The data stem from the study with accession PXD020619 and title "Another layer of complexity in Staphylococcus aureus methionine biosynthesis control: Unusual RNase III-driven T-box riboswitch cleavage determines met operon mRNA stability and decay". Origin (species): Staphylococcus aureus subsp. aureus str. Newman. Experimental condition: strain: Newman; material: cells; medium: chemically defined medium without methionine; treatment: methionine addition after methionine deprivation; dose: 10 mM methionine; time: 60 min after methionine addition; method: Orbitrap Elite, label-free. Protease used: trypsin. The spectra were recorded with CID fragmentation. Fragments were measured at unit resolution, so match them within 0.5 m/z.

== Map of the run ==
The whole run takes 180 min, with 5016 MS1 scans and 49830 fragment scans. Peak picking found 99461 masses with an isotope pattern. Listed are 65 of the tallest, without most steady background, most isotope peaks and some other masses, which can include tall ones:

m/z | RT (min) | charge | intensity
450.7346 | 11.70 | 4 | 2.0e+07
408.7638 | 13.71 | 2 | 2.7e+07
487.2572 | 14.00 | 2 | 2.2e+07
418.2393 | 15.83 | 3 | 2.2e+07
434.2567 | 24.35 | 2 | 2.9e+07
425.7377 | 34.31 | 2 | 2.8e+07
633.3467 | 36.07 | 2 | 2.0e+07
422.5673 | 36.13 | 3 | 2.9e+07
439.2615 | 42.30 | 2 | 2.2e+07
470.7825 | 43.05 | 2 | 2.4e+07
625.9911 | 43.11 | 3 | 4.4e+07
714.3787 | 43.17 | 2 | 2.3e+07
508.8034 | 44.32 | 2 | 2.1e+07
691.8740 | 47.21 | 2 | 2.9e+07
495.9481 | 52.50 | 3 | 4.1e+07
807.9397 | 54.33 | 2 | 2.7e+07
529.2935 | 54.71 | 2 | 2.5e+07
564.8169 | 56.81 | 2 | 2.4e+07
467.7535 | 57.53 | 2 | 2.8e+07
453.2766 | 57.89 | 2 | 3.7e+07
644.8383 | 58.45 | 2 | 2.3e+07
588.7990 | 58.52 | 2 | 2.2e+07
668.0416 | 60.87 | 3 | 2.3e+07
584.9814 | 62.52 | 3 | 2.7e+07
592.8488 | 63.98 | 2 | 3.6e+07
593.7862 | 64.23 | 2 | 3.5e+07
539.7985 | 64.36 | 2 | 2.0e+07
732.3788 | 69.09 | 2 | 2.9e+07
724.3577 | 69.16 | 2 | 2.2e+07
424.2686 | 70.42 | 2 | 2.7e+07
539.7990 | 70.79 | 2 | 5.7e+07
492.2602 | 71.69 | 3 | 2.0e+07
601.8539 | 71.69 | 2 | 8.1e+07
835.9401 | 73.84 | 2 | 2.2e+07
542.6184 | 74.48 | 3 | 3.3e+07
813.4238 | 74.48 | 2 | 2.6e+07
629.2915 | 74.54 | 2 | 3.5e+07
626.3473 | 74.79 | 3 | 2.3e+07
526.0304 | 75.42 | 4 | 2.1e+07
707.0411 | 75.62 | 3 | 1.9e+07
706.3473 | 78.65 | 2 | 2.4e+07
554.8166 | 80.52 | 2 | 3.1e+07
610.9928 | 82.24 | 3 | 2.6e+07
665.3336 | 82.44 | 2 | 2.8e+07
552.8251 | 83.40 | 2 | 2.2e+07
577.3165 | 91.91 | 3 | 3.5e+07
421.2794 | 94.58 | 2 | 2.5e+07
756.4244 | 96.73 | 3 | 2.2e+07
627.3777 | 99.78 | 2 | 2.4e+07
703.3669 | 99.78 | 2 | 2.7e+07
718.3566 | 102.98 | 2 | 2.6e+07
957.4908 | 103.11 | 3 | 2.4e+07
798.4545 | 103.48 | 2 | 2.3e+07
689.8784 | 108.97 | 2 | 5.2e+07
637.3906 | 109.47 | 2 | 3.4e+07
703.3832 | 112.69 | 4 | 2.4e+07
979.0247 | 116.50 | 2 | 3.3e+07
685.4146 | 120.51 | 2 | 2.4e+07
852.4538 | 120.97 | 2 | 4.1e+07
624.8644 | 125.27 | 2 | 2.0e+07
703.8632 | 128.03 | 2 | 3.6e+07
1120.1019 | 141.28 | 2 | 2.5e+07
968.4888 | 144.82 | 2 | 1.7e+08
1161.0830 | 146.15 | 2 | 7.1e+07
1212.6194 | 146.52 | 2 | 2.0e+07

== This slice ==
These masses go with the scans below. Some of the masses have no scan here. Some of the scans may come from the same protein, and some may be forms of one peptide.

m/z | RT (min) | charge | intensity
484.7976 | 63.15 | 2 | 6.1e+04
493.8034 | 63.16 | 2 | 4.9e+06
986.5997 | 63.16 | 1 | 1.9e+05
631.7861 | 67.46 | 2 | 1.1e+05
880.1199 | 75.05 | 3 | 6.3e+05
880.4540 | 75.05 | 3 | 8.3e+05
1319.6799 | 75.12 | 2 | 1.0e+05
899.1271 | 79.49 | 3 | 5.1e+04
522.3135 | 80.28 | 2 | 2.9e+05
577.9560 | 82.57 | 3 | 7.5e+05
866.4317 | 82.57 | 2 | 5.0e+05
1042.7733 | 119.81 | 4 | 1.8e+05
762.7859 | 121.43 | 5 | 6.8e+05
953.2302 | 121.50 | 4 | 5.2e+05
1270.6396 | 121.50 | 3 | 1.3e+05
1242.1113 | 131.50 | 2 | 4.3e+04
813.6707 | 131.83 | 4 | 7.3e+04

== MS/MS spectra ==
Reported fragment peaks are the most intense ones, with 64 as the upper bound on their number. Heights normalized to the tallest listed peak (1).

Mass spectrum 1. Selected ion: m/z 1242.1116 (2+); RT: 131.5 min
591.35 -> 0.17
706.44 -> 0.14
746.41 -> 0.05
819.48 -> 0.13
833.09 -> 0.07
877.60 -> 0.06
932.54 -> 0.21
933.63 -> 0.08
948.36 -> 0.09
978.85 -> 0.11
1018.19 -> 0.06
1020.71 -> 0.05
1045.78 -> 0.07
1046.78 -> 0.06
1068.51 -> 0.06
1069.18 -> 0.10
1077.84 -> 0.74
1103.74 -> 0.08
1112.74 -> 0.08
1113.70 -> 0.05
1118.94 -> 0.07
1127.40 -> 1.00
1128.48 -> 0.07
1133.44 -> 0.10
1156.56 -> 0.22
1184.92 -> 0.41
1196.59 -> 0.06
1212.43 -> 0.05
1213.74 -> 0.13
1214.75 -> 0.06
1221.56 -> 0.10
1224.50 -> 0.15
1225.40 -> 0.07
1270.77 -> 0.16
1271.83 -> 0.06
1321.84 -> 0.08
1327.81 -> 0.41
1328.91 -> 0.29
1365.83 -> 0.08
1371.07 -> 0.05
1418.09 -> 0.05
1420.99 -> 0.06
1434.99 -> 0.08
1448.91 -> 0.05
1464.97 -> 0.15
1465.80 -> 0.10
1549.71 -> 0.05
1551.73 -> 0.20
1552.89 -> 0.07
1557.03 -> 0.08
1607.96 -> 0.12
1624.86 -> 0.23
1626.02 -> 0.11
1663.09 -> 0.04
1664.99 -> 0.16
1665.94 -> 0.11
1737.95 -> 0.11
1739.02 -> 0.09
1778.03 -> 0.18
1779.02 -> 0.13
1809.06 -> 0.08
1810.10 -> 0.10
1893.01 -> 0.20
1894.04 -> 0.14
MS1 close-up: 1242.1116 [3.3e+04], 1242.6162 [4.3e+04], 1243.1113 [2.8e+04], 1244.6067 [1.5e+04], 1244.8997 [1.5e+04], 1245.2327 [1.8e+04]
Interpretation: N(deam)DVPTFAIC(cam)HGPQILIDTDDLK (0.85)
Source protein: Uncharacterized protein SAV1875 (SAV1875, P0A0K0)
Peak identities:
591.35 -> 0.17 "y(5)"
706.44 -> 0.14 "y(6)"
746.41 -> 0.05 "b(7)"
819.48 -> 0.13 "y(7)"
833.09 -> 0.07 "b(15)^2"
877.60 -> 0.06 "n/a"
932.54 -> 0.21 "y(8)"
933.63 -> 0.08 "y(8)+i"
948.36 -> 0.09 "n/a"
978.85 -> 0.11 "y(17)^2"
1018.19 -> 0.06 "n/a"
1020.71 -> 0.05 "n/a"
1045.78 -> 0.07 "y(9)"
1046.78 -> 0.06 "y(9)+i"
1068.51 -> 0.06 "n/a"
1069.18 -> 0.10 "n/a"
1077.84 -> 0.74 "y(19)^2"
1103.74 -> 0.08 "n/a"
1112.74 -> 0.08 "b(20)^2"
1113.70 -> 0.05 "n/a"
1118.94 -> 0.07 "n/a"
1127.40 -> 1.00 "y(20)^2"
1128.48 -> 0.07 "n/a"
1133.44 -> 0.10 "n/a"
1156.56 -> 0.22 "b(10)"
1184.92 -> 0.41 "y(21)^2"
1196.59 -> 0.06 "b(11)-17"
1212.43 -> 0.05 "n/a"
1213.74 -> 0.13 "b(11)"
1214.75 -> 0.06 "b(11)+i"
1221.56 -> 0.10 "n/a"
1224.50 -> 0.15 "n/a"
1225.40 -> 0.07 "n/a"
1270.77 -> 0.16 "y(11)"
1271.83 -> 0.06 "y(11)+i"
1321.84 -> 0.08 "n/a"
1327.81 -> 0.41 "y(12)"
1328.91 -> 0.29 "y(12)+i"
1365.83 -> 0.08 "n/a"
1371.07 -> 0.05 "n/a"
1418.09 -> 0.05 "n/a"
1420.99 -> 0.06 "n/a"
1434.99 -> 0.08 "n/a"
1448.91 -> 0.05 "n/a"
1464.97 -> 0.15 "y(13)"
1465.80 -> 0.10 "y(13)+i"
1549.71 -> 0.05 "n/a"
1551.73 -> 0.20 "b(14)"
1552.89 -> 0.07 "b(14)+i"
1557.03 -> 0.08 "n/a"
1607.96 -> 0.12 "n/a"
1624.86 -> 0.23 "y(14)"
1626.02 -> 0.11 "y(14)+i"
1663.09 -> 0.04 "n/a"
1664.99 -> 0.16 "b(15)"
1665.94 -> 0.11 "b(15)+i"
1737.95 -> 0.11 "y(15)"
1739.02 -> 0.09 "y(15)+i"
1778.03 -> 0.18 "b(16)"
1779.02 -> 0.13 "b(16)+i"
1809.06 -> 0.08 "y(16)"
1810.10 -> 0.10 "y(16)+i"
1893.01 -> 0.20 "b(17)"
1894.04 -> 0.14 "b(17)+i"

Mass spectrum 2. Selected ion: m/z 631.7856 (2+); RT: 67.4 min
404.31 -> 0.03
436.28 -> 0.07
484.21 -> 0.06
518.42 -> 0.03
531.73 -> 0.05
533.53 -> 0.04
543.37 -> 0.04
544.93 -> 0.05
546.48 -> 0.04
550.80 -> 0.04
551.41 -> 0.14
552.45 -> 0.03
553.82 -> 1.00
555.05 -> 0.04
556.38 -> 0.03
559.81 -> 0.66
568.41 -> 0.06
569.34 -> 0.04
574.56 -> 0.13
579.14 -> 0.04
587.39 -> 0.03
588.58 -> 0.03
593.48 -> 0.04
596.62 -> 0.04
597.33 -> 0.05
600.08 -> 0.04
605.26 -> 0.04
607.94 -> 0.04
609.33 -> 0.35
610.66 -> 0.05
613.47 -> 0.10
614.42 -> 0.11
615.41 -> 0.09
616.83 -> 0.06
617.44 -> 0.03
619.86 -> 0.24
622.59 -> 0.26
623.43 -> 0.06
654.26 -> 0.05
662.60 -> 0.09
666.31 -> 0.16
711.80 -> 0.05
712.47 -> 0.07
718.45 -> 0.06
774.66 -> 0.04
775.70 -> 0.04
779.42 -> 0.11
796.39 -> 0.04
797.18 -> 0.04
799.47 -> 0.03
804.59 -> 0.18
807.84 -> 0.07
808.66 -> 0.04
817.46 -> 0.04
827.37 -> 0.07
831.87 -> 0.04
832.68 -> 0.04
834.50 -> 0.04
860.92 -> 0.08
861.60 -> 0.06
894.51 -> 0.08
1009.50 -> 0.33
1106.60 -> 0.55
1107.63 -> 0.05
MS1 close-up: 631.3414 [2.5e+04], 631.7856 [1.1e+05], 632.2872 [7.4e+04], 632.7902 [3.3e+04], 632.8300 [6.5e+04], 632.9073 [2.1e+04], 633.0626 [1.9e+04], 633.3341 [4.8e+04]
Interpretation: (cam)-VPDDLDDFNR (0.85)
Source protein: Uncharacterized protein SAV1875 (SAV1875, P0A0K0)
Peak identities:
404.31 -> 0.03 "n/a"
436.28 -> 0.07 "y(3)"
484.21 -> 0.06 "b(4)"
518.42 -> 0.03 "n/a"
531.73 -> 0.05 "n/a"
533.53 -> 0.04 "n/a"
543.37 -> 0.04 "n/a"
544.93 -> 0.05 "n/a"
546.48 -> 0.04 "n/a"
550.80 -> 0.04 "n/a"
551.41 -> 0.14 "y(4)"
552.45 -> 0.03 "y(4)+i"
553.82 -> 1.00 "y(9)^2"
555.05 -> 0.04 "n/a"
556.38 -> 0.03 "n/a"
559.81 -> 0.66 "n/a"
568.41 -> 0.06 "n/a"
569.34 -> 0.04 "n/a"
574.56 -> 0.13 "n/a"
579.14 -> 0.04 "n/a"
587.39 -> 0.03 "n/a"
588.58 -> 0.03 "n/a"
593.48 -> 0.04 "n/a"
596.62 -> 0.04 "n/a"
597.33 -> 0.05 "b(5)"
600.08 -> 0.04 "n/a"
605.26 -> 0.04 "n/a"
607.94 -> 0.04 "n/a"
609.33 -> 0.35 "n/a"
610.66 -> 0.05 "n/a"
613.47 -> 0.10 "n/a"
614.42 -> 0.11 "n/a"
615.41 -> 0.09 "n/a"
616.83 -> 0.06 "n/a"
617.44 -> 0.03 "n/a"
619.86 -> 0.24 "n/a"
622.59 -> 0.26 "n/a"
623.43 -> 0.06 "n/a"
654.26 -> 0.05 "n/a"
662.60 -> 0.09 "n/a"
666.31 -> 0.16 "y(5)"
711.80 -> 0.05 "n/a"
712.47 -> 0.07 "b(6)"
718.45 -> 0.06 "n/a"
774.66 -> 0.04 "n/a"
775.70 -> 0.04 "n/a"
779.42 -> 0.11 "y(6)"
796.39 -> 0.04 "n/a"
797.18 -> 0.04 "n/a"
799.47 -> 0.03 "n/a"
804.59 -> 0.18 "n/a"
807.84 -> 0.07 "n/a"
808.66 -> 0.04 "n/a"
817.46 -> 0.04 "n/a"
827.37 -> 0.07 "b(7)"
831.87 -> 0.04 "n/a"
832.68 -> 0.04 "n/a"
834.50 -> 0.04 "n/a"
860.92 -> 0.08 "n/a"
861.60 -> 0.06 "n/a"
894.51 -> 0.08 "y(7)"
1009.50 -> 0.33 "y(8)"
1106.60 -> 0.55 "y(9)"
1107.63 -> 0.05 "y(9)+i"

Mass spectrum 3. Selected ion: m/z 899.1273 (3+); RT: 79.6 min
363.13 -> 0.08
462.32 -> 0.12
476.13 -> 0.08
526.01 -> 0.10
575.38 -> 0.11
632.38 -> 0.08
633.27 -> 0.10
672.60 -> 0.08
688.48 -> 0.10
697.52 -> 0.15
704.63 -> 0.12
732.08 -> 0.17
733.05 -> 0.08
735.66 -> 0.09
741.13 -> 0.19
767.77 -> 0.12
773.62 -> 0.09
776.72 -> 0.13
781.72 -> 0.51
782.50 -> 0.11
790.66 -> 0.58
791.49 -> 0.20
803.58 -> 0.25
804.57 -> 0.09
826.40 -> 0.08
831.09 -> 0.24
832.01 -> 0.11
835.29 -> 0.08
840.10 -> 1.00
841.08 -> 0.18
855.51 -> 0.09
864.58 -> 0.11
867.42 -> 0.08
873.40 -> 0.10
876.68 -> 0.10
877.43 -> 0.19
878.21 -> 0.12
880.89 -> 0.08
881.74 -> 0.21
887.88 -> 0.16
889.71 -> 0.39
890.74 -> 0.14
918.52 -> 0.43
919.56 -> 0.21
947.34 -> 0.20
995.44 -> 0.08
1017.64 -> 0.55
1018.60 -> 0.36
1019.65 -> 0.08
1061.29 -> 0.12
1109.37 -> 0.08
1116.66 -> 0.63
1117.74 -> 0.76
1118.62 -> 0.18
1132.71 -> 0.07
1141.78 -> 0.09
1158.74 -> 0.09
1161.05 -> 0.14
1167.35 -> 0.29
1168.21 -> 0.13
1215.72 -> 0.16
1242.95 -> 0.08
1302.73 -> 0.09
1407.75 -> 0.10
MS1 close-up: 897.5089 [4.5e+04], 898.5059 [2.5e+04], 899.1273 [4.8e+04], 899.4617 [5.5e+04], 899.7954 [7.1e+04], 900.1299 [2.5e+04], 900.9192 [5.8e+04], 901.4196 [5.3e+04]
Interpretation: (cam)-KDLSNAGAHVVDESVVVDNNIVTSR (0.55); or KDLSNAGAH(cam)VVDESVVVDNNIVTSR (0.05); or K(cam)DLSNAGAHVVDESVVVDNNIVTSR (0.05)
Source protein: Uncharacterized protein SAV1875 (SAV1875, P0A0K0), if the peptide is right
Peak identities under the best match:
363.13 -> 0.08 "y(3)"
462.32 -> 0.12 "y(4)"
476.13 -> 0.08 "b(9)^2"
526.01 -> 0.10 "b(10)^2"
575.38 -> 0.11 "y(5)"
632.38 -> 0.08 "n/a"
633.27 -> 0.10 "n/a"
672.60 -> 0.08 "n/a"
688.48 -> 0.10 "b(13)-18^2 or y(20)-18^3"
697.52 -> 0.15 "b(13)^2"
704.63 -> 0.12 "n/a"
732.08 -> 0.17 "b(14)-18^2"
733.05 -> 0.08 "n/a"
735.66 -> 0.09 "n/a"
741.13 -> 0.19 "b(14)^2"
767.77 -> 0.12 "n/a"
773.62 -> 0.09 "n/a"
776.72 -> 0.13 "n/a"
781.72 -> 0.51 "b(15)-18^2"
782.50 -> 0.11 "n/a"
790.66 -> 0.58 "b(15)^2"
791.49 -> 0.20 "n/a"
803.58 -> 0.25 "y(7)"
804.57 -> 0.09 "y(7)+i"
826.40 -> 0.08 "n/a"
831.09 -> 0.24 "b(16)-18^2"
832.01 -> 0.11 "n/a"
835.29 -> 0.08 "n/a"
840.10 -> 1.00 "b(16)^2"
841.08 -> 0.18 "n/a"
855.51 -> 0.09 "n/a"
864.58 -> 0.11 "n/a"
867.42 -> 0.08 "n/a"
873.40 -> 0.10 "n/a"
876.68 -> 0.10 "n/a"
877.43 -> 0.19 "n/a"
878.21 -> 0.12 "n/a"
880.89 -> 0.08 "n/a"
881.74 -> 0.21 "n/a"
887.88 -> 0.16 "n/a"
889.71 -> 0.39 "b(17)^2"
890.74 -> 0.14 "n/a"
918.52 -> 0.43 "y(8)"
919.56 -> 0.21 "y(8)+i"
947.34 -> 0.20 "b(18)^2"
995.44 -> 0.08 "n/a"
1017.64 -> 0.55 "y(9)"
1018.60 -> 0.36 "y(9)+i"
1019.65 -> 0.08 "n/a"
1061.29 -> 0.12 "b(20)^2"
1109.37 -> 0.08 "n/a"
1116.66 -> 0.63 "y(10)"
1117.74 -> 0.76 "b(21)^2"
1118.62 -> 0.18 "n/a"
1132.71 -> 0.07 "n/a"
1141.78 -> 0.09 "y(22)^2"
1158.74 -> 0.09 "n/a"
1161.05 -> 0.14 "n/a"
1167.35 -> 0.29 "b(22)^2"
1168.21 -> 0.13 "n/a"
1215.72 -> 0.16 "y(11)"
1242.95 -> 0.08 "n/a"
1302.73 -> 0.09 "y(12)"
1407.75 -> 0.10 "n/a"

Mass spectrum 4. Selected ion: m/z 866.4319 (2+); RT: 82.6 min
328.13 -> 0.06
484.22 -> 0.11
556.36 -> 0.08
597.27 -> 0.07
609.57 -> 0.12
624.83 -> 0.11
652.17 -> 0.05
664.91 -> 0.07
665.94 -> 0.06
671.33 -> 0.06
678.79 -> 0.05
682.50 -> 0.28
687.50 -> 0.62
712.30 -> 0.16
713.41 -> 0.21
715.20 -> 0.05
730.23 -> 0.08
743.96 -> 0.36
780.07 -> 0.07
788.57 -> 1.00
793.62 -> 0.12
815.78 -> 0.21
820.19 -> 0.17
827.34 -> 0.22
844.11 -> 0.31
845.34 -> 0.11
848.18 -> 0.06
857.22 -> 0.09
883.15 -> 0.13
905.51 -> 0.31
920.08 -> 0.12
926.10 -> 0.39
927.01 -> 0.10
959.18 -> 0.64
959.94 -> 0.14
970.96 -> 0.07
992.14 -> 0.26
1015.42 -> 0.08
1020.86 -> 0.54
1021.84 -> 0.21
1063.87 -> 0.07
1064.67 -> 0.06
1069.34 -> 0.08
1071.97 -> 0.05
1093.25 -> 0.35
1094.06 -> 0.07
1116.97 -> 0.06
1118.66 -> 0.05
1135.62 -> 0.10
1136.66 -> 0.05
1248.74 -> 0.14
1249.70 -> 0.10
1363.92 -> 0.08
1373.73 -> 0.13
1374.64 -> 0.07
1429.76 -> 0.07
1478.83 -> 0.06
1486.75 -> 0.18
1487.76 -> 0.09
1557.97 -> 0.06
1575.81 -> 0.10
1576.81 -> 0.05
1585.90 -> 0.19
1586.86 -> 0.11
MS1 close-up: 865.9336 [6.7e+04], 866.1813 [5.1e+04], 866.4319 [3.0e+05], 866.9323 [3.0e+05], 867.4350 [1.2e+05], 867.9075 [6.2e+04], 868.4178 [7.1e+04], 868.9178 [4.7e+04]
Against scan 2, the neutral mass is about 469.29 Da heavier. Recurring here: that scan's b(4), b(5), b(6) and b(7). Shifted by that mass: scan 2's y(3) to 905.51 (y(7) here), y(4) to 1020.86 (y(8) here), y(5) to 1135.62 (y(9) here), y(6) to 1248.74 (y(10) here), y(7) to 1363.92 (y(11) here).
Interpretation: (cam)-VPDDLDDFNREIVK (0.90)
Source protein: Uncharacterized protein SAV1875 (SAV1875, P0A0K0)
Peak identities:
328.13 -> 0.06 "n/a"
484.22 -> 0.11 "b(4)"
556.36 -> 0.08 "n/a"
597.27 -> 0.07 "b(5)"
609.57 -> 0.12 "n/a"
624.83 -> 0.11 "y(10)^2"
652.17 -> 0.05 "n/a"
664.91 -> 0.07 "n/a"
665.94 -> 0.06 "n/a"
671.33 -> 0.06 "n/a"
678.79 -> 0.05 "n/a"
682.50 -> 0.28 "y(11)^2"
687.50 -> 0.62 "b(11)^2"
712.30 -> 0.16 "b(6)"
713.41 -> 0.21 "n/a"
715.20 -> 0.05 "n/a"
730.23 -> 0.08 "n/a"
743.96 -> 0.36 "b(12)^2"
780.07 -> 0.07 "n/a"
788.57 -> 1.00 "y(13)^2"
793.62 -> 0.12 "b(13)^2"
815.78 -> 0.21 "n/a"
820.19 -> 0.17 "n/a"
827.34 -> 0.22 "b(7)"
844.11 -> 0.31 "n/a"
845.34 -> 0.11 "n/a"
848.18 -> 0.06 "n/a"
857.22 -> 0.09 "n/a"
883.15 -> 0.13 "n/a"
905.51 -> 0.31 "y(7)"
920.08 -> 0.12 "n/a"
926.10 -> 0.39 "n/a"
927.01 -> 0.10 "n/a"
959.18 -> 0.64 "n/a"
959.94 -> 0.14 "n/a"
970.96 -> 0.07 "n/a"
992.14 -> 0.26 "n/a"
1015.42 -> 0.08 "n/a"
1020.86 -> 0.54 "y(8)"
1021.84 -> 0.21 "y(8)+i"
1063.87 -> 0.07 "n/a"
1064.67 -> 0.06 "n/a"
1069.34 -> 0.08 "n/a"
1071.97 -> 0.05 "n/a"
1093.25 -> 0.35 "n/a"
1094.06 -> 0.07 "n/a"
1116.97 -> 0.06 "n/a"
1118.66 -> 0.05 "y(9)-17"
1135.62 -> 0.10 "y(9)"
1136.66 -> 0.05 "y(9)+i"
1248.74 -> 0.14 "y(10)"
1249.70 -> 0.10 "y(10)+i"
1363.92 -> 0.08 "y(11)"
1373.73 -> 0.13 "b(11)"
1374.64 -> 0.07 "b(11)+i"
1429.76 -> 0.07 "n/a"
1478.83 -> 0.06 "y(12)"
1486.75 -> 0.18 "b(12)"
1487.76 -> 0.09 "b(12)+i"
1557.97 -> 0.06 "n/a"
1575.81 -> 0.10 "y(13)"
1576.81 -> 0.05 "y(13)+i"
1585.90 -> 0.19 "b(13)"
1586.86 -> 0.11 "b(13)+i"

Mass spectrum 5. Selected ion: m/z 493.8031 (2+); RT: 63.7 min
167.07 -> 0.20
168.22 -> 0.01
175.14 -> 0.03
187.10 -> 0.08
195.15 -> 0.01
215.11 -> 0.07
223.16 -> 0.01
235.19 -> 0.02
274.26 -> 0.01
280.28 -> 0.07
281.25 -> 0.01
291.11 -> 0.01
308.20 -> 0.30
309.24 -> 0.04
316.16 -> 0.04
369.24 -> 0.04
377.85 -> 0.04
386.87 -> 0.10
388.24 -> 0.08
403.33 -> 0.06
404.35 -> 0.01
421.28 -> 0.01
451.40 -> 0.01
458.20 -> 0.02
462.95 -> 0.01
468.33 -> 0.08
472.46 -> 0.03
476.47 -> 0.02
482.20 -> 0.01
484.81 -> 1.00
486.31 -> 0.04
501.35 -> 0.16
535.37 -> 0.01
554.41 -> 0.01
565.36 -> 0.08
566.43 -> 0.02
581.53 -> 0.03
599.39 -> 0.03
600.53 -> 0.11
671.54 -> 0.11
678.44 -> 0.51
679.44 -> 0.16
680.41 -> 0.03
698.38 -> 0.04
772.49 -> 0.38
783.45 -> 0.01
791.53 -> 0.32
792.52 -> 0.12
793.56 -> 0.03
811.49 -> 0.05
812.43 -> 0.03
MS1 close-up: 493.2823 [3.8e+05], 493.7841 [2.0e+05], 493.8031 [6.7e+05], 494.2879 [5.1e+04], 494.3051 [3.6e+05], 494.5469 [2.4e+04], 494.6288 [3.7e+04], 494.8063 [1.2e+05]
Interpretation: TLTAVLNVR (0.99)
Source protein: Uncharacterized protein SAV1875 (SAV1875, P0A0K0)
Peak identities:
167.07 -> 0.20 "n/a"
168.22 -> 0.01 "n/a"
175.14 -> 0.03 "y(1)"
187.10 -> 0.08 "a(2)"
195.15 -> 0.01 "n/a"
215.11 -> 0.07 "b(2)"
223.16 -> 0.01 "n/a"
235.19 -> 0.02 "n/a"
274.26 -> 0.01 "n/a"
280.28 -> 0.07 "n/a"
281.25 -> 0.01 "n/a"
291.11 -> 0.01 "n/a"
308.20 -> 0.30 "n/a"
309.24 -> 0.04 "n/a"
316.16 -> 0.04 "b(3)"
369.24 -> 0.04 "b(4)-18"
377.85 -> 0.04 "n/a"
386.87 -> 0.10 "y(7)^2"
388.24 -> 0.08 "y(3)"
403.33 -> 0.06 "n/a"
404.35 -> 0.01 "n/a"
421.28 -> 0.01 "n/a"
451.40 -> 0.01 "n/a"
458.20 -> 0.02 "n/a"
462.95 -> 0.01 "n/a"
468.33 -> 0.08 "b(5)-18"
472.46 -> 0.03 "n/a"
476.47 -> 0.02 "n/a"
482.20 -> 0.01 "n/a"
484.81 -> 1.00 "parent-18^2"
486.31 -> 0.04 "b(5)"
501.35 -> 0.16 "y(4)"
535.37 -> 0.01 "n/a"
554.41 -> 0.01 "n/a"
565.36 -> 0.08 "n/a"
566.43 -> 0.02 "n/a"
581.53 -> 0.03 "b(6)-18"
599.39 -> 0.03 "b(6)"
600.53 -> 0.11 "y(5)"
671.54 -> 0.11 "y(6)"
678.44 -> 0.51 "n/a"
679.44 -> 0.16 "n/a"
680.41 -> 0.03 "n/a"
698.38 -> 0.04 "n/a"
772.49 -> 0.38 "y(7)"
783.45 -> 0.01 "n/a"
791.53 -> 0.32 "n/a"
792.52 -> 0.12 "n/a"
793.56 -> 0.03 "n/a"
811.49 -> 0.05 "n/a"
812.43 -> 0.03 "n/a"

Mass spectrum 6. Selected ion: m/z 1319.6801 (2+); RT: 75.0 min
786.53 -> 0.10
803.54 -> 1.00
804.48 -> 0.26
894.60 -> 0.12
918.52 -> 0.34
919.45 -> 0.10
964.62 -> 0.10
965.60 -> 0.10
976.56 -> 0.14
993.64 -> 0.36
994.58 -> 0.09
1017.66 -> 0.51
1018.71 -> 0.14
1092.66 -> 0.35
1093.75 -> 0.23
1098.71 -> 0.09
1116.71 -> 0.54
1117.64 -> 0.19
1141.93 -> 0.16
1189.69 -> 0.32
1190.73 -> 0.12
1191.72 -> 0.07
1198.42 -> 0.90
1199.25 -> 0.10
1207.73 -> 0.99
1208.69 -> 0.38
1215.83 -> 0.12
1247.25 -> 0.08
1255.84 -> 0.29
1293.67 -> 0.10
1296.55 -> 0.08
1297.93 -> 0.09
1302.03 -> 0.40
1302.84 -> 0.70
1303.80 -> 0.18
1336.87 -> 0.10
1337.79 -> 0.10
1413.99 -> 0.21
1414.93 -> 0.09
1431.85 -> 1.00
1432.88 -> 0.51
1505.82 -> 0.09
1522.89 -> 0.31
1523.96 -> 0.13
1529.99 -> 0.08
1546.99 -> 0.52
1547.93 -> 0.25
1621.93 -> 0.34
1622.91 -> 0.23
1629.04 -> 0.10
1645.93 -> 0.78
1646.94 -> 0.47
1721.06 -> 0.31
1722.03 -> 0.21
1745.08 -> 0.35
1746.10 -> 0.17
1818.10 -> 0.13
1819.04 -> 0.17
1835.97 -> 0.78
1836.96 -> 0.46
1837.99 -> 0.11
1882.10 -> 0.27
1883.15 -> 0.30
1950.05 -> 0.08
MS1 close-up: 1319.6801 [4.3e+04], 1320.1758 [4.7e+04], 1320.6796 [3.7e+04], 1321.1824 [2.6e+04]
Interpretation: KDLSNAGAHVVDESVVVDNNIVTSR (0.99)
Source protein: Uncharacterized protein SAV1875 (SAV1875, P0A0K0)
Peak identities:
786.53 -> 0.10 "y(7)-17"
803.54 -> 1.00 "y(7)"
804.48 -> 0.26 "y(7)+i"
894.60 -> 0.12 "b(9)"
918.52 -> 0.34 "y(8)"
919.45 -> 0.10 "y(8)+i"
964.62 -> 0.10 "n/a"
965.60 -> 0.10 "a(10)"
976.56 -> 0.14 "b(10)-17"
993.64 -> 0.36 "b(10)"
994.58 -> 0.09 "b(10)+i"
1017.66 -> 0.51 "y(9)"
1018.71 -> 0.14 "y(9)+i"
1092.66 -> 0.35 "b(11)"
1093.75 -> 0.23 "b(11)+i"
1098.71 -> 0.09 "n/a"
1116.71 -> 0.54 "y(10)"
1117.64 -> 0.19 "y(10)+i"
1141.93 -> 0.16 "y(22)^2"
1189.69 -> 0.32 "n/a"
1190.73 -> 0.12 "n/a"
1191.72 -> 0.07 "n/a"
1198.42 -> 0.90 "y(23)^2"
1199.25 -> 0.10 "n/a"
1207.73 -> 0.99 "b(12)"
1208.69 -> 0.38 "b(12)+i"
1215.83 -> 0.12 "y(11)"
1247.25 -> 0.08 "n/a"
1255.84 -> 0.29 "y(24)^2"
1293.67 -> 0.10 "n/a"
1296.55 -> 0.08 "n/a"
1297.93 -> 0.09 "n/a"
1302.03 -> 0.40 "n/a"
1302.84 -> 0.70 "y(12)"
1303.80 -> 0.18 "y(12)+i"
1336.87 -> 0.10 "b(13)"
1337.79 -> 0.10 "n/a"
1413.99 -> 0.21 "n/a"
1414.93 -> 0.09 "n/a"
1431.85 -> 1.00 "y(13)"
1432.88 -> 0.51 "y(13)+i"
1505.82 -> 0.09 "b(15)-17"
1522.89 -> 0.31 "b(15)"
1523.96 -> 0.13 "b(15)+i"
1529.99 -> 0.08 "y(14)-17"
1546.99 -> 0.52 "y(14)"
1547.93 -> 0.25 "y(14)+i"
1621.93 -> 0.34 "b(16)"
1622.91 -> 0.23 "b(16)+i"
1629.04 -> 0.10 "n/a"
1645.93 -> 0.78 "y(15)"
1646.94 -> 0.47 "y(15)+i"
1721.06 -> 0.31 "b(17)"
1722.03 -> 0.21 "b(17)+i"
1745.08 -> 0.35 "y(16)"
1746.10 -> 0.17 "y(16)+i"
1818.10 -> 0.13 "b(18)-18"
1819.04 -> 0.17 "b(18)-17"
1835.97 -> 0.78 "b(18)"
1836.96 -> 0.46 "b(18)+i"
1837.99 -> 0.11 "n/a"
1882.10 -> 0.27 "y(17)"
1883.15 -> 0.30 "y(17)+i"
1950.05 -> 0.08 "b(19)"

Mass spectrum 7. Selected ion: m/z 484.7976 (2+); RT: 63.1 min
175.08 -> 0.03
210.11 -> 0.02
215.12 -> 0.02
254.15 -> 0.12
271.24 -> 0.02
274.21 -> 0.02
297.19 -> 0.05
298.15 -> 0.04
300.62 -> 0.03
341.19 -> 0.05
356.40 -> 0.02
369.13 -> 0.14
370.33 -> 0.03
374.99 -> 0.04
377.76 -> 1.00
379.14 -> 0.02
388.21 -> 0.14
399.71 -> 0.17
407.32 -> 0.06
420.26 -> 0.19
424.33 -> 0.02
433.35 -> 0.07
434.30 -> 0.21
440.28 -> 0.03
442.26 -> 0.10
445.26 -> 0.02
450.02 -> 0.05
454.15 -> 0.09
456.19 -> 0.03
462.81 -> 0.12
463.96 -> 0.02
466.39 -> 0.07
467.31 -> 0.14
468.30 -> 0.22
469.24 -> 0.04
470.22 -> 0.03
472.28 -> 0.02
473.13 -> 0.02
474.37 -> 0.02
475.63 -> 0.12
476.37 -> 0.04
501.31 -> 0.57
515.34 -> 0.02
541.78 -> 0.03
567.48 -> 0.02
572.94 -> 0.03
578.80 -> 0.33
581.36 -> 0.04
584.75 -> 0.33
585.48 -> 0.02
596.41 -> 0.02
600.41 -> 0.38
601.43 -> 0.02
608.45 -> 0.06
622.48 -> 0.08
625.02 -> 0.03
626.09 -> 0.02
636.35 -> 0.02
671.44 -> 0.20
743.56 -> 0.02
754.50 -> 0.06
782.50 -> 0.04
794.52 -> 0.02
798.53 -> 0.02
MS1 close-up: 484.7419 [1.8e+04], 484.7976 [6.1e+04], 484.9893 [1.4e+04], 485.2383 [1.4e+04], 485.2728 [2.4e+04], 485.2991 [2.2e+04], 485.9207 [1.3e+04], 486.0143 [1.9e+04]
Relative to scan 5, the neutral mass is about 18.01 Da lighter. Recurring here: that scan's b(2), y(1), y(3), y(4), y(5) and y(6). Moved by the same mass, divided by the ion's charge: scan 5's b(3) to 298.15, b(5) to 468.30, b(6) to 581.36, y(7) to 754.50, y(7)^2 to 377.76.
Interpretation: TLT(-h2o)AVLNVR (0.90)
Source protein: Uncharacterized protein SAV1875 (SAV1875, P0A0K0)
Peak identities:
175.08 -> 0.03 "y(1)"
210.11 -> 0.02 "n/a"
215.12 -> 0.02 "b(2)"
254.15 -> 0.12 "n/a"
271.24 -> 0.02 "n/a"
274.21 -> 0.02 "y(2)"
297.19 -> 0.05 "n/a"
298.15 -> 0.04 "b(3)"
300.62 -> 0.03 "n/a"
341.19 -> 0.05 "a(4)"
356.40 -> 0.02 "n/a"
369.13 -> 0.14 "b(4)"
370.33 -> 0.03 "n/a"
374.99 -> 0.04 "n/a"
377.76 -> 1.00 "y(7)^2"
379.14 -> 0.02 "n/a"
388.21 -> 0.14 "y(3)"
399.71 -> 0.17 "n/a"
407.32 -> 0.06 "n/a"
420.26 -> 0.19 "n/a"
424.33 -> 0.02 "n/a"
433.35 -> 0.07 "n/a"
434.30 -> 0.21 "y(8)^2"
440.28 -> 0.03 "a(5)"
442.26 -> 0.10 "n/a"
445.26 -> 0.02 "n/a"
450.02 -> 0.05 "n/a"
454.15 -> 0.09 "n/a"
456.19 -> 0.03 "n/a"
462.81 -> 0.12 "n/a"
463.96 -> 0.02 "n/a"
466.39 -> 0.07 "n/a"
467.31 -> 0.14 "n/a"
468.30 -> 0.22 "b(5)"
469.24 -> 0.04 "b(5)+i"
470.22 -> 0.03 "n/a"
472.28 -> 0.02 "n/a"
473.13 -> 0.02 "n/a"
474.37 -> 0.02 "n/a"
475.63 -> 0.12 "parent-18^2"
476.37 -> 0.04 "n/a"
501.31 -> 0.57 "y(4)"
515.34 -> 0.02 "n/a"
541.78 -> 0.03 "n/a"
567.48 -> 0.02 "n/a"
572.94 -> 0.03 "n/a"
578.80 -> 0.33 "n/a"
581.36 -> 0.04 "b(6)"
584.75 -> 0.33 "n/a"
585.48 -> 0.02 "n/a"
596.41 -> 0.02 "n/a"
600.41 -> 0.38 "y(5)"
601.43 -> 0.02 "y(5)+i"
608.45 -> 0.06 "n/a"
622.48 -> 0.08 "n/a"
625.02 -> 0.03 "n/a"
626.09 -> 0.02 "n/a"
636.35 -> 0.02 "n/a"
671.44 -> 0.20 "y(6)"
743.56 -> 0.02 "n/a"
754.50 -> 0.06 "y(7)"
782.50 -> 0.04 "n/a"
794.52 -> 0.02 "b(8)"
798.53 -> 0.02 "n/a"

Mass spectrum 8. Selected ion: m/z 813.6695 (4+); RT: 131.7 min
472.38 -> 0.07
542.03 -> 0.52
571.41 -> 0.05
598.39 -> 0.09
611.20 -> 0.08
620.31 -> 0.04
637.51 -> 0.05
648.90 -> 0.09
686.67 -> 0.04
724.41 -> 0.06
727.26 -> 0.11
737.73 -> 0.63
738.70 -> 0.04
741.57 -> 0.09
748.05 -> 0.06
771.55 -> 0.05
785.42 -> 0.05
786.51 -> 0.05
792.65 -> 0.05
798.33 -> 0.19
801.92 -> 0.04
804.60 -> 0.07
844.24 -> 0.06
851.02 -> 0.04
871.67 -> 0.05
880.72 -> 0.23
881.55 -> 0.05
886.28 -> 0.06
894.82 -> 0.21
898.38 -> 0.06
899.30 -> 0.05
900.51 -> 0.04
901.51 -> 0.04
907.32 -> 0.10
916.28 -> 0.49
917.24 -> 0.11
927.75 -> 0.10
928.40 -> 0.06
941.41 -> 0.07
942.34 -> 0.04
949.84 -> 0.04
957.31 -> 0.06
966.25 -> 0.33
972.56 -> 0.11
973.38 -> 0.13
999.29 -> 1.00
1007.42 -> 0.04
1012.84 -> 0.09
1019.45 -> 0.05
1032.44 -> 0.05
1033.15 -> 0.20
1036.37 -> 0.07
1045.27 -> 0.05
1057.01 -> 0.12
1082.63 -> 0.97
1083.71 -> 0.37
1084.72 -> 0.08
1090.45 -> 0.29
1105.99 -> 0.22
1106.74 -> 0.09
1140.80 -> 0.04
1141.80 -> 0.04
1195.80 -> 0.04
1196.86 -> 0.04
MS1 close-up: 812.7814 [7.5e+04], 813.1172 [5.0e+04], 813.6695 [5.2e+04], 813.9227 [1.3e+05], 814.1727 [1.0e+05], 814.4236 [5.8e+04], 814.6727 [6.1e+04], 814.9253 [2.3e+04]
Interpretation: (cam)-VTVDVGIAEAKPEDYDALLIPGGFSPDHLR (0.60); or VTVD(cam)VGIAEAKPEDYDALLIPGGFSPDHLR (0.10)
Source protein: Uncharacterized protein SAV1875 (SAV1875, P0A0K0), if the peptide is right
Peak identities under the best match:
472.38 -> 0.07 "b(4)"
542.03 -> 0.52 "y(10)^2"
571.41 -> 0.05 "b(5)"
598.39 -> 0.09 "y(11)^2"
611.20 -> 0.08 "n/a"
620.31 -> 0.04 "n/a"
637.51 -> 0.05 "y(5)"
648.90 -> 0.09 "n/a"
686.67 -> 0.04 "n/a"
724.41 -> 0.06 "y(6)"
727.26 -> 0.11 "n/a"
737.73 -> 0.63 "n/a"
738.70 -> 0.04 "n/a"
741.57 -> 0.09 "b(7) or b(14)^2"
748.05 -> 0.06 "n/a"
771.55 -> 0.05 "n/a"
785.42 -> 0.05 "n/a"
786.51 -> 0.05 "n/a"
792.65 -> 0.05 "n/a"
798.33 -> 0.19 "n/a"
801.92 -> 0.04 "n/a"
804.60 -> 0.07 "y(15)^2"
844.24 -> 0.06 "n/a"
851.02 -> 0.04 "n/a"
871.67 -> 0.05 "n/a"
880.72 -> 0.23 "b(16)^2"
881.55 -> 0.05 "n/a"
886.28 -> 0.06 "y(16)^2"
894.82 -> 0.21 "y(25)^3"
898.38 -> 0.06 "n/a"
899.30 -> 0.05 "n/a"
900.51 -> 0.04 "n/a"
901.51 -> 0.04 "n/a"
907.32 -> 0.10 "b(17)-18^2"
916.28 -> 0.49 "b(17)^2"
917.24 -> 0.11 "n/a"
927.75 -> 0.10 "y(26)^3"
928.40 -> 0.06 "n/a"
941.41 -> 0.07 "n/a"
942.34 -> 0.04 "n/a"
949.84 -> 0.04 "n/a"
957.31 -> 0.06 "n/a"
966.25 -> 0.33 "y(27)^3"
972.56 -> 0.11 "b(18)^2"
973.38 -> 0.13 "n/a"
999.29 -> 1.00 "y(28)^3 or y(18)-18^2"
1007.42 -> 0.04 "n/a"
1012.84 -> 0.09 "b(10)"
1019.45 -> 0.05 "n/a"
1032.44 -> 0.05 "n/a"
1033.15 -> 0.20 "n/a"
1036.37 -> 0.07 "n/a"
1045.27 -> 0.05 "n/a"
1057.01 -> 0.12 "y(19)^2"
1082.63 -> 0.97 "y(10)"
1083.71 -> 0.37 "y(10)+i"
1084.72 -> 0.08 "n/a"
1090.45 -> 0.29 "n/a"
1105.99 -> 0.22 "n/a"
1106.74 -> 0.09 "n/a"
1140.80 -> 0.04 "b(11)"
1141.80 -> 0.04 "b(11)+i"
1195.80 -> 0.04 "y(11)"
1196.86 -> 0.04 "y(11)+i"

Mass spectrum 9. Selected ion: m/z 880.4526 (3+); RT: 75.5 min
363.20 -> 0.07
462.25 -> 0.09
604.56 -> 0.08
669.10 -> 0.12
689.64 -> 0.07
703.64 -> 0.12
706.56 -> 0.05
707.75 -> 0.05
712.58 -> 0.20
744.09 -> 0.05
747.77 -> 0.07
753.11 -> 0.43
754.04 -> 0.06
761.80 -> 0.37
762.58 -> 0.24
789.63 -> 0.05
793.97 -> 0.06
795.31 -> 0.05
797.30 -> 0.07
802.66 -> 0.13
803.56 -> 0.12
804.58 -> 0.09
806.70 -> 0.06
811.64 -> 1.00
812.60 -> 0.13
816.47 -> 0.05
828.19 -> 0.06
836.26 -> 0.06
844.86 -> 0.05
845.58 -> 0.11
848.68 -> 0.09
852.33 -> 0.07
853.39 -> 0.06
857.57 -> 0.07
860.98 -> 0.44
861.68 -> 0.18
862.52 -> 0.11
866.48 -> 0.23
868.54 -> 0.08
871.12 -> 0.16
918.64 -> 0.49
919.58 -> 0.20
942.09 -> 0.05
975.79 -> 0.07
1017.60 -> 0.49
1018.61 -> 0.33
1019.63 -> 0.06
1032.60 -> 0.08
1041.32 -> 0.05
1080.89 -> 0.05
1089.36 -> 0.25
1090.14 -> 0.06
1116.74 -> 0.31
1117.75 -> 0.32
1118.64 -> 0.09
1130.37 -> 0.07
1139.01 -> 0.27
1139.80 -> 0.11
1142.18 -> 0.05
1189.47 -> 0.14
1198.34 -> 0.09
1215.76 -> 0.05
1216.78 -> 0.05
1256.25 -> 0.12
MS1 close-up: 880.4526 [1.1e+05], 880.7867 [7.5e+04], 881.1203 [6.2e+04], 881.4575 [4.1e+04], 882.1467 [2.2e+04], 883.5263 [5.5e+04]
Interpretation: KDLSNAGAHVVDESVVVDN(deam)NIVTSR (0.45); or KDLSNAGAHVVDESVVVDNNIVTSR via the M+1 peak (0.15); or KDLSNAGAHVVDESVVVDNN(deam)IVTSR (0.15); or KDLSN(deam)AGAHVVDESVVVDNNIVTSR (0.05)
Source protein: Uncharacterized protein SAV1875 (SAV1875, P0A0K0), if the peptide is right
Peak identities under the best match:
363.20 -> 0.07 "y(3)"
462.25 -> 0.09 "y(4)"
604.56 -> 0.08 "b(12)^2"
669.10 -> 0.12 "b(13)^2"
689.64 -> 0.07 "y(6)"
703.64 -> 0.12 "b(14)-18^2"
706.56 -> 0.05 "n/a"
707.75 -> 0.05 "n/a"
712.58 -> 0.20 "b(14)^2"
744.09 -> 0.05 "n/a"
747.77 -> 0.07 "n/a"
753.11 -> 0.43 "b(15)-18^2"
754.04 -> 0.06 "n/a"
761.80 -> 0.37 "b(15)^2 or y(22)^3"
762.58 -> 0.24 "n/a"
789.63 -> 0.05 "n/a"
793.97 -> 0.06 "n/a"
795.31 -> 0.05 "n/a"
797.30 -> 0.07 "n/a"
802.66 -> 0.13 "b(16)-18^2"
803.56 -> 0.12 "n/a"
804.58 -> 0.09 "n/a"
806.70 -> 0.06 "n/a"
811.64 -> 1.00 "b(16)^2"
812.60 -> 0.13 "n/a"
816.47 -> 0.05 "n/a"
828.19 -> 0.06 "n/a"
836.26 -> 0.06 "n/a"
844.86 -> 0.05 "n/a"
845.58 -> 0.11 "n/a"
848.68 -> 0.09 "n/a"
852.33 -> 0.07 "n/a"
853.39 -> 0.06 "n/a"
857.57 -> 0.07 "n/a"
860.98 -> 0.44 "b(17)^2"
861.68 -> 0.18 "n/a"
862.52 -> 0.11 "n/a"
866.48 -> 0.23 "a(9)"
868.54 -> 0.08 "n/a"
871.12 -> 0.16 "n/a"
918.64 -> 0.49 "b(18)^2"
919.58 -> 0.20 "n/a"
942.09 -> 0.05 "y(17)^2"
975.79 -> 0.07 "n/a"
1017.60 -> 0.49 "n/a"
1018.61 -> 0.33 "n/a"
1019.63 -> 0.06 "n/a"
1032.60 -> 0.08 "n/a"
1041.32 -> 0.05 "n/a"
1080.89 -> 0.05 "n/a"
1089.36 -> 0.25 "n/a"
1090.14 -> 0.06 "n/a"
1116.74 -> 0.31 "n/a"
1117.75 -> 0.32 "y(10)"
1118.64 -> 0.09 "y(10)+i"
1130.37 -> 0.07 "n/a"
1139.01 -> 0.27 "b(22)^2"
1139.80 -> 0.11 "n/a"
1142.18 -> 0.05 "y(22)^2"
1189.47 -> 0.14 "n/a"
1198.34 -> 0.09 "n/a"
1215.76 -> 0.05 "n/a"
1216.78 -> 0.05 "n/a"
1256.25 -> 0.12 "y(24)^2"

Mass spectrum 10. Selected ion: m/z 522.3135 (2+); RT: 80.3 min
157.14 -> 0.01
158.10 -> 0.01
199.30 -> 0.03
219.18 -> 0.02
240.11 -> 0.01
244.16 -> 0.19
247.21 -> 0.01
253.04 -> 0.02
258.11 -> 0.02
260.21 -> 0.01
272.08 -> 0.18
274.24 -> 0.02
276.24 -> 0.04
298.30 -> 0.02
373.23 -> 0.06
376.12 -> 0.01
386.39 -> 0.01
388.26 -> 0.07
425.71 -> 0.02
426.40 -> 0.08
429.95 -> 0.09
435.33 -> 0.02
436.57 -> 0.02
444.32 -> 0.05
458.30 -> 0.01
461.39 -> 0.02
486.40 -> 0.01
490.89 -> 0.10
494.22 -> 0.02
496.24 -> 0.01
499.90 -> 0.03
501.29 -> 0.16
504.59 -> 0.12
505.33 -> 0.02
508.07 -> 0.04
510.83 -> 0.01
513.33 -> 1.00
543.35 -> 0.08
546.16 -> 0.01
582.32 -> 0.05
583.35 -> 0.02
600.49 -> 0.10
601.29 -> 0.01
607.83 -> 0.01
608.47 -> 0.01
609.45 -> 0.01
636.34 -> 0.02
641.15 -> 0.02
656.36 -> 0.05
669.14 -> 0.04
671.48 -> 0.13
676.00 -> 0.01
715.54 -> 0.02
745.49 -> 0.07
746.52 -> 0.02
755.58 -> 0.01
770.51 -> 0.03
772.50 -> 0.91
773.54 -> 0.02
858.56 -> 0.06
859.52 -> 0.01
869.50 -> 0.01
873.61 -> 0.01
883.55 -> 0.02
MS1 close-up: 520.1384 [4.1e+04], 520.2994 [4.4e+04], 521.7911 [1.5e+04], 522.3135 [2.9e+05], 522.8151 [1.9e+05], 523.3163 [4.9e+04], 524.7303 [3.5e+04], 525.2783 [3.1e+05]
Compared with scan 5, the neutral mass is about 57.02 Da heavier. Shared peaks include that scan's y(3), y(4), y(5), y(6) and y(7). Shifted by that mass: scan 5's b(2) to 272.08, b(3) to 373.23, b(5) to 543.35, b(6) to 656.36.
Interpretation: (cam)-TLTAVLNVR (0.70)
Source protein: Uncharacterized protein SAV1875 (SAV1875, P0A0K0), if the peptide is right
Peak identities:
157.14 -> 0.01 "n/a"
158.10 -> 0.01 "n/a"
199.30 -> 0.03 "n/a"
219.18 -> 0.02 "n/a"
240.11 -> 0.01 "n/a"
244.16 -> 0.19 "a(2)"
247.21 -> 0.01 "n/a"
253.04 -> 0.02 "n/a"
258.11 -> 0.02 "n/a"
260.21 -> 0.01 "n/a"
272.08 -> 0.18 "b(2)"
274.24 -> 0.02 "n/a"
276.24 -> 0.04 "n/a"
298.30 -> 0.02 "n/a"
373.23 -> 0.06 "b(3)"
376.12 -> 0.01 "n/a"
386.39 -> 0.01 "n/a"
388.26 -> 0.07 "y(3)"
425.71 -> 0.02 "n/a"
426.40 -> 0.08 "b(4)-18"
429.95 -> 0.09 "n/a"
435.33 -> 0.02 "n/a"
436.57 -> 0.02 "n/a"
444.32 -> 0.05 "b(4)"
458.30 -> 0.01 "n/a"
461.39 -> 0.02 "n/a"
486.40 -> 0.01 "n/a"
490.89 -> 0.10 "n/a"
494.22 -> 0.02 "n/a"
496.24 -> 0.01 "n/a"
499.90 -> 0.03 "n/a"
501.29 -> 0.16 "y(4)"
504.59 -> 0.12 "n/a"
505.33 -> 0.02 "n/a"
508.07 -> 0.04 "n/a"
510.83 -> 0.01 "n/a"
513.33 -> 1.00 "parent-18^2"
543.35 -> 0.08 "b(5)"
546.16 -> 0.01 "n/a"
582.32 -> 0.05 "n/a"
583.35 -> 0.02 "n/a"
600.49 -> 0.10 "y(5)"
601.29 -> 0.01 "y(5)+i"
607.83 -> 0.01 "n/a"
608.47 -> 0.01 "n/a"
609.45 -> 0.01 "n/a"
636.34 -> 0.02 "n/a"
641.15 -> 0.02 "n/a"
656.36 -> 0.05 "b(6)"
669.14 -> 0.04 "n/a"
671.48 -> 0.13 "y(6)"
676.00 -> 0.01 "n/a"
715.54 -> 0.02 "n/a"
745.49 -> 0.07 "n/a"
746.52 -> 0.02 "n/a"
755.58 -> 0.01 "n/a"
770.51 -> 0.03 "b(7)"
772.50 -> 0.91 "y(7)"
773.54 -> 0.02 "y(7)+i"
858.56 -> 0.06 "n/a"
859.52 -> 0.01 "n/a"
869.50 -> 0.01 "n/a"
873.61 -> 0.01 "n/a"
883.55 -> 0.02 "n/a"

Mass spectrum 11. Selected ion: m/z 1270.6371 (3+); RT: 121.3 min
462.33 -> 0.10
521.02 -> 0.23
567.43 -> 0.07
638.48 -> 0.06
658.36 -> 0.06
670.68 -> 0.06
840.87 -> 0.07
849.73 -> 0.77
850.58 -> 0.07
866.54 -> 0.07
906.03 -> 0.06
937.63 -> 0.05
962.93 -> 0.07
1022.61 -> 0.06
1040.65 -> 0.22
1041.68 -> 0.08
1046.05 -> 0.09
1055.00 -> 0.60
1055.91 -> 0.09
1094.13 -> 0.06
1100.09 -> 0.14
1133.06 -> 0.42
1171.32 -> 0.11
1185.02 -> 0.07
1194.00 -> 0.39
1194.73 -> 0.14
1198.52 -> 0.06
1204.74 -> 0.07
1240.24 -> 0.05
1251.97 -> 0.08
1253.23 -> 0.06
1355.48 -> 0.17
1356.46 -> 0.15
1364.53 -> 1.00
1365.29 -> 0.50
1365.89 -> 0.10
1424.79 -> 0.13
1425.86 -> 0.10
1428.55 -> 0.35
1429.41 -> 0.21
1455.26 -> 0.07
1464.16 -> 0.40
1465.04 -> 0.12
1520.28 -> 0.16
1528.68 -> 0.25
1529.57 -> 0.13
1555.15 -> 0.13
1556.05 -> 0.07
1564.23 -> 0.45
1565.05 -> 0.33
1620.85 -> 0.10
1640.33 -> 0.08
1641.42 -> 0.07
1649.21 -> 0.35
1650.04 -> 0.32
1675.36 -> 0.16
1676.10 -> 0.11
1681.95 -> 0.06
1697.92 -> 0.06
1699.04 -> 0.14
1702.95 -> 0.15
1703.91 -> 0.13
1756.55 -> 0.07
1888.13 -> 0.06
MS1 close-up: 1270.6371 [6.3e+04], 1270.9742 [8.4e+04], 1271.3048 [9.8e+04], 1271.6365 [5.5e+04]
Interpretation: VTVDVGIAEAKPEDYDALLIPGGFSPDHLRGDTEGR (0.90)
Source protein: Uncharacterized protein SAV1875 (SAV1875, P0A0K0)
Peak identities:
462.33 -> 0.10 "y(4)"
521.02 -> 0.23 "y(9)^2"
567.43 -> 0.07 "n/a"
638.48 -> 0.06 "n/a"
658.36 -> 0.06 "n/a"
670.68 -> 0.06 "y(12)^2"
840.87 -> 0.07 "n/a"
849.73 -> 0.77 "y(16)^2"
850.58 -> 0.07 "n/a"
866.54 -> 0.07 "b(9)-18"
906.03 -> 0.06 "y(17)^2"
937.63 -> 0.05 "b(10)-18"
962.93 -> 0.07 "y(18)^2"
1022.61 -> 0.06 "y(9)-18"
1040.65 -> 0.22 "y(9)"
1041.68 -> 0.08 "y(9)+i"
1046.05 -> 0.09 "n/a"
1055.00 -> 0.60 "y(20)^2"
1055.91 -> 0.09 "n/a"
1094.13 -> 0.06 "n/a"
1100.09 -> 0.14 "n/a"
1133.06 -> 0.42 "y(32)^3"
1171.32 -> 0.11 "y(33)^3"
1185.02 -> 0.07 "n/a"
1194.00 -> 0.39 "y(22)^2 or b(34)^3"
1194.73 -> 0.14 "n/a"
1198.52 -> 0.06 "n/a"
1204.74 -> 0.07 "n/a"
1240.24 -> 0.05 "n/a"
1251.97 -> 0.08 "n/a"
1253.23 -> 0.06 "n/a"
1355.48 -> 0.17 "y(25)-18^2"
1356.46 -> 0.15 "n/a"
1364.53 -> 1.00 "y(25)^2"
1365.29 -> 0.50 "n/a"
1365.89 -> 0.10 "n/a"
1424.79 -> 0.13 "b(14)"
1425.86 -> 0.10 "b(14)+i"
1428.55 -> 0.35 "y(26)^2"
1429.41 -> 0.21 "n/a"
1455.26 -> 0.07 "n/a"
1464.16 -> 0.40 "y(27)^2"
1465.04 -> 0.12 "n/a"
1520.28 -> 0.16 "n/a"
1528.68 -> 0.25 "y(28)^2"
1529.57 -> 0.13 "n/a"
1555.15 -> 0.13 "n/a"
1556.05 -> 0.07 "n/a"
1564.23 -> 0.45 "y(29)^2"
1565.05 -> 0.33 "n/a"
1620.85 -> 0.10 "n/a"
1640.33 -> 0.08 "n/a"
1641.42 -> 0.07 "n/a"
1649.21 -> 0.35 "y(31)^2"
1650.04 -> 0.32 "n/a"
1675.36 -> 0.16 "n/a"
1676.10 -> 0.11 "n/a"
1681.95 -> 0.06 "n/a"
1697.92 -> 0.06 "y(16)"
1699.04 -> 0.14 "n/a"
1702.95 -> 0.15 "b(16)"
1703.91 -> 0.13 "b(16)+i"
1756.55 -> 0.07 "n/a"
1888.13 -> 0.06 "n/a"

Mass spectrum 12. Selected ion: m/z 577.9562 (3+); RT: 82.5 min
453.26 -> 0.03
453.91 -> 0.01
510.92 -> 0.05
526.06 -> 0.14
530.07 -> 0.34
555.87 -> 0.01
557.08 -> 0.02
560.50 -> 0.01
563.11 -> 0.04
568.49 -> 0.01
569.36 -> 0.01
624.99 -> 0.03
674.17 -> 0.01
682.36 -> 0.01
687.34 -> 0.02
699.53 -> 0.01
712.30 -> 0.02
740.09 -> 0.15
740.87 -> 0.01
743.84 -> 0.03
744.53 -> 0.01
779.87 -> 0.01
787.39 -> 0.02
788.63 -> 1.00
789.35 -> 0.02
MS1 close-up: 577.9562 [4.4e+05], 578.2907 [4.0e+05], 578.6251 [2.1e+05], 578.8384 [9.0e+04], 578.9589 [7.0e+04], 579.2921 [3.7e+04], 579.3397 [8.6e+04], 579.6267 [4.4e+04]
The same neutral mass as scan 4, in a different charge state and at about the same time. The peaks in common include that scan's b(11)^2, b(12)^2, y(10)^2 and y(13)^2.
Interpretation: (cam)-VPDDLDDFNREIVK (0.85)
Source protein: Uncharacterized protein SAV1875 (SAV1875, P0A0K0)
Peak identities:
453.26 -> 0.03 "y(7)^2"
453.91 -> 0.01 "n/a"
510.92 -> 0.05 "y(8)^2"
526.06 -> 0.14 "y(13)^3"
530.07 -> 0.34 "n/a"
555.87 -> 0.01 "n/a"
557.08 -> 0.02 "n/a"
560.50 -> 0.01 "n/a"
563.11 -> 0.04 "n/a"
568.49 -> 0.01 "n/a"
569.36 -> 0.01 "n/a"
624.99 -> 0.03 "y(10)^2"
674.17 -> 0.01 "n/a"
682.36 -> 0.01 "n/a"
687.34 -> 0.02 "b(11)^2"
699.53 -> 0.01 "n/a"
712.30 -> 0.02 "n/a"
740.09 -> 0.15 "y(12)^2"
740.87 -> 0.01 "n/a"
743.84 -> 0.03 "b(12)^2"
744.53 -> 0.01 "n/a"
779.87 -> 0.01 "n/a"
787.39 -> 0.02 "n/a"
788.63 -> 1.00 "y(13)^2"
789.35 -> 0.02 "n/a"

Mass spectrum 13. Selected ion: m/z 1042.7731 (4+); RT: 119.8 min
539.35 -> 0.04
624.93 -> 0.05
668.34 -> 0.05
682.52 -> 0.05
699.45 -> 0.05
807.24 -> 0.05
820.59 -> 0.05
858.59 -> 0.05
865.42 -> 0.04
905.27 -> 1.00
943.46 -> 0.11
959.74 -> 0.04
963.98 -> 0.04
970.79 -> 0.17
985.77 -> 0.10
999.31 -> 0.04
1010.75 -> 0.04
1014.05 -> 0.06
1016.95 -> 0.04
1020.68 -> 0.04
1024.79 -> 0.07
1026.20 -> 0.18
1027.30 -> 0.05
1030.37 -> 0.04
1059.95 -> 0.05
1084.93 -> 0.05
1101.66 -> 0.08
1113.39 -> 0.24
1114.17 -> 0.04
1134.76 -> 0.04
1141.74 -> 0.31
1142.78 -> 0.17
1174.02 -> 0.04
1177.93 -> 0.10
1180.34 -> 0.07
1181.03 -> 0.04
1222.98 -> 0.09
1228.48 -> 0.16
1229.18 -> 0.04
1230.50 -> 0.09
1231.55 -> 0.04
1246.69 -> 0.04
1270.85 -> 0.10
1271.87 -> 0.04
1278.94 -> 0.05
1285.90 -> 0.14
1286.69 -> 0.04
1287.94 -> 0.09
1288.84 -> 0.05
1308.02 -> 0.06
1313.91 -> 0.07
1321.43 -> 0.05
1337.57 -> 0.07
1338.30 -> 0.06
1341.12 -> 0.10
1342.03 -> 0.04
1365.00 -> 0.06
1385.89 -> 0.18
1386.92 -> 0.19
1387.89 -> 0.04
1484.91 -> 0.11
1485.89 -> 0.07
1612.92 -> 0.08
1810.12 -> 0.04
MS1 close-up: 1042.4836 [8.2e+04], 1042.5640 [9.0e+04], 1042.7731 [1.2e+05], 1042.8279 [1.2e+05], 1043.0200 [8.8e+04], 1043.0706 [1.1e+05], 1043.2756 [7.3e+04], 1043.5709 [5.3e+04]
Interpretation: DLSNAGAHVVDESVVVDNNIVTSRVPDDLDDFNREIVK via the M+2 peak (0.55); or DLSNAGAHVVDESVVVDNNIVTSRVPDDLDDFN(deam)REIVK via the M+1 peak (0.20); or DLSNAGAHVVDESVVVDNN(deam)IVTSRVPDDLDDFNREIVK via the M+1 peak (0.05); or DLSNAGAHVVDESVVVDN(deam)NIVTSRVPDDLDDFNREIVK via the M+1 peak (0.05)
Source protein: Uncharacterized protein SAV1875 (SAV1875, P0A0K0)
Peak identities under the best match:
539.35 -> 0.04 "n/a"
624.93 -> 0.05 "y(10)^2"
668.34 -> 0.05 "n/a"
682.52 -> 0.05 "y(11)^2"
699.45 -> 0.05 "n/a"
807.24 -> 0.05 "n/a"
820.59 -> 0.05 "n/a"
858.59 -> 0.05 "n/a"
865.42 -> 0.04 "b(9)"
905.27 -> 1.00 "y(7)"
943.46 -> 0.11 "n/a"
959.74 -> 0.04 "n/a"
963.98 -> 0.04 "n/a"
970.79 -> 0.17 "n/a"
985.77 -> 0.10 "n/a"
999.31 -> 0.04 "n/a"
1010.75 -> 0.04 "n/a"
1014.05 -> 0.06 "n/a"
1016.95 -> 0.04 "n/a"
1020.68 -> 0.04 "y(8)"
1024.79 -> 0.07 "n/a"
1026.20 -> 0.18 "n/a"
1027.30 -> 0.05 "n/a"
1030.37 -> 0.04 "n/a"
1059.95 -> 0.05 "n/a"
1084.93 -> 0.05 "n/a"
1101.66 -> 0.08 "n/a"
1113.39 -> 0.24 "n/a"
1114.17 -> 0.04 "n/a"
1134.76 -> 0.04 "n/a"
1141.74 -> 0.31 "n/a"
1142.78 -> 0.17 "n/a"
1174.02 -> 0.04 "n/a"
1177.93 -> 0.10 "n/a"
1180.34 -> 0.07 "n/a"
1181.03 -> 0.04 "n/a"
1222.98 -> 0.09 "y(33)^3"
1228.48 -> 0.16 "n/a"
1229.18 -> 0.04 "n/a"
1230.50 -> 0.09 "y(21)^2 or y(10)-18"
1231.55 -> 0.04 "n/a"
1246.69 -> 0.04 "n/a"
1270.85 -> 0.10 "n/a"
1271.87 -> 0.04 "n/a"
1278.94 -> 0.05 "n/a"
1285.90 -> 0.14 "n/a"
1286.69 -> 0.04 "n/a"
1287.94 -> 0.09 "y(22)^2"
1288.84 -> 0.05 "n/a"
1308.02 -> 0.06 "n/a"
1313.91 -> 0.07 "n/a"
1321.43 -> 0.05 "n/a"
1337.57 -> 0.07 "n/a"
1338.30 -> 0.06 "n/a"
1341.12 -> 0.10 "b(37)^3"
1342.03 -> 0.04 "n/a"
1365.00 -> 0.06 "n/a"
1385.89 -> 0.18 "n/a"
1386.92 -> 0.19 "y(24)^2"
1387.89 -> 0.04 "n/a"
1484.91 -> 0.11 "n/a"
1485.89 -> 0.07 "n/a"
1612.92 -> 0.08 "n/a"
1810.12 -> 0.04 "n/a"

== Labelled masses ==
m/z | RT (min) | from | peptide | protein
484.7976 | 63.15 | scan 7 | TLT(-h2o)AVLNVR | SAV1875
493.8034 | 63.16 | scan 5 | TLTAVLNVR | SAV1875
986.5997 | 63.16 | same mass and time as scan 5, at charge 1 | TLTAVLNVR | SAV1875
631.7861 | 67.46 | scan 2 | (cam)-VPDDLDDFNR | SAV1875
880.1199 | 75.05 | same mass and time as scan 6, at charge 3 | KDLSNAGAHVVDESVVVDNNIVTSR | SAV1875
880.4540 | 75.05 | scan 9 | KDLSNAGAHVVDESVVVDN(deam)NIVTSR (only a guess) | SAV1875, if the peptide is right
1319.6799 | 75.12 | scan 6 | KDLSNAGAHVVDESVVVDNNIVTSR | SAV1875
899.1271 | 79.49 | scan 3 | (cam)-KDLSNAGAHVVDESVVVDNNIVTSR (uncertain) | SAV1875, if the peptide is right
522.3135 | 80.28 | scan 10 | (cam)-TLTAVLNVR (uncertain) | SAV1875, if the peptide is right
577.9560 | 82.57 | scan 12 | (cam)-VPDDLDDFNREIVK | SAV1875
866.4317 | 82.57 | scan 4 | (cam)-VPDDLDDFNREIVK | SAV1875
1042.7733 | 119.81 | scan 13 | DLSNAGAHVVDESVVVDNNIVTSRVPDDLDDFNREIVK via the M+2 peak (uncertain) | SAV1875
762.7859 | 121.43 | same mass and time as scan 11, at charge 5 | VTVDVGIAEAKPEDYDALLIPGGFSPDHLRGDTEGR | SAV1875
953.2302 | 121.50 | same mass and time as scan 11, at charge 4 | VTVDVGIAEAKPEDYDALLIPGGFSPDHLRGDTEGR | SAV1875
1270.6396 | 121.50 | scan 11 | VTVDVGIAEAKPEDYDALLIPGGFSPDHLRGDTEGR | SAV1875
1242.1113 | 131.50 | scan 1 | N(deam)DVPTFAIC(cam)HGPQILIDTDDLK | SAV1875
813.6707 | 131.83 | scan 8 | (cam)-VTVDVGIAEAKPEDYDALLIPGGFSPDHLR (uncertain) | SAV1875, if the peptide is right

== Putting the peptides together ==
- Scans 1, 2, 4, 5, 6, 7, 11, 12 and 13: 7 peptides of Uncharacterized protein SAV1875 (SAV1875, P0A0K0). These scans cover residues 51-86, 97-118 and 121-168 of its 171 residues. Scans 3, 8, 9 and 10 may belong here too.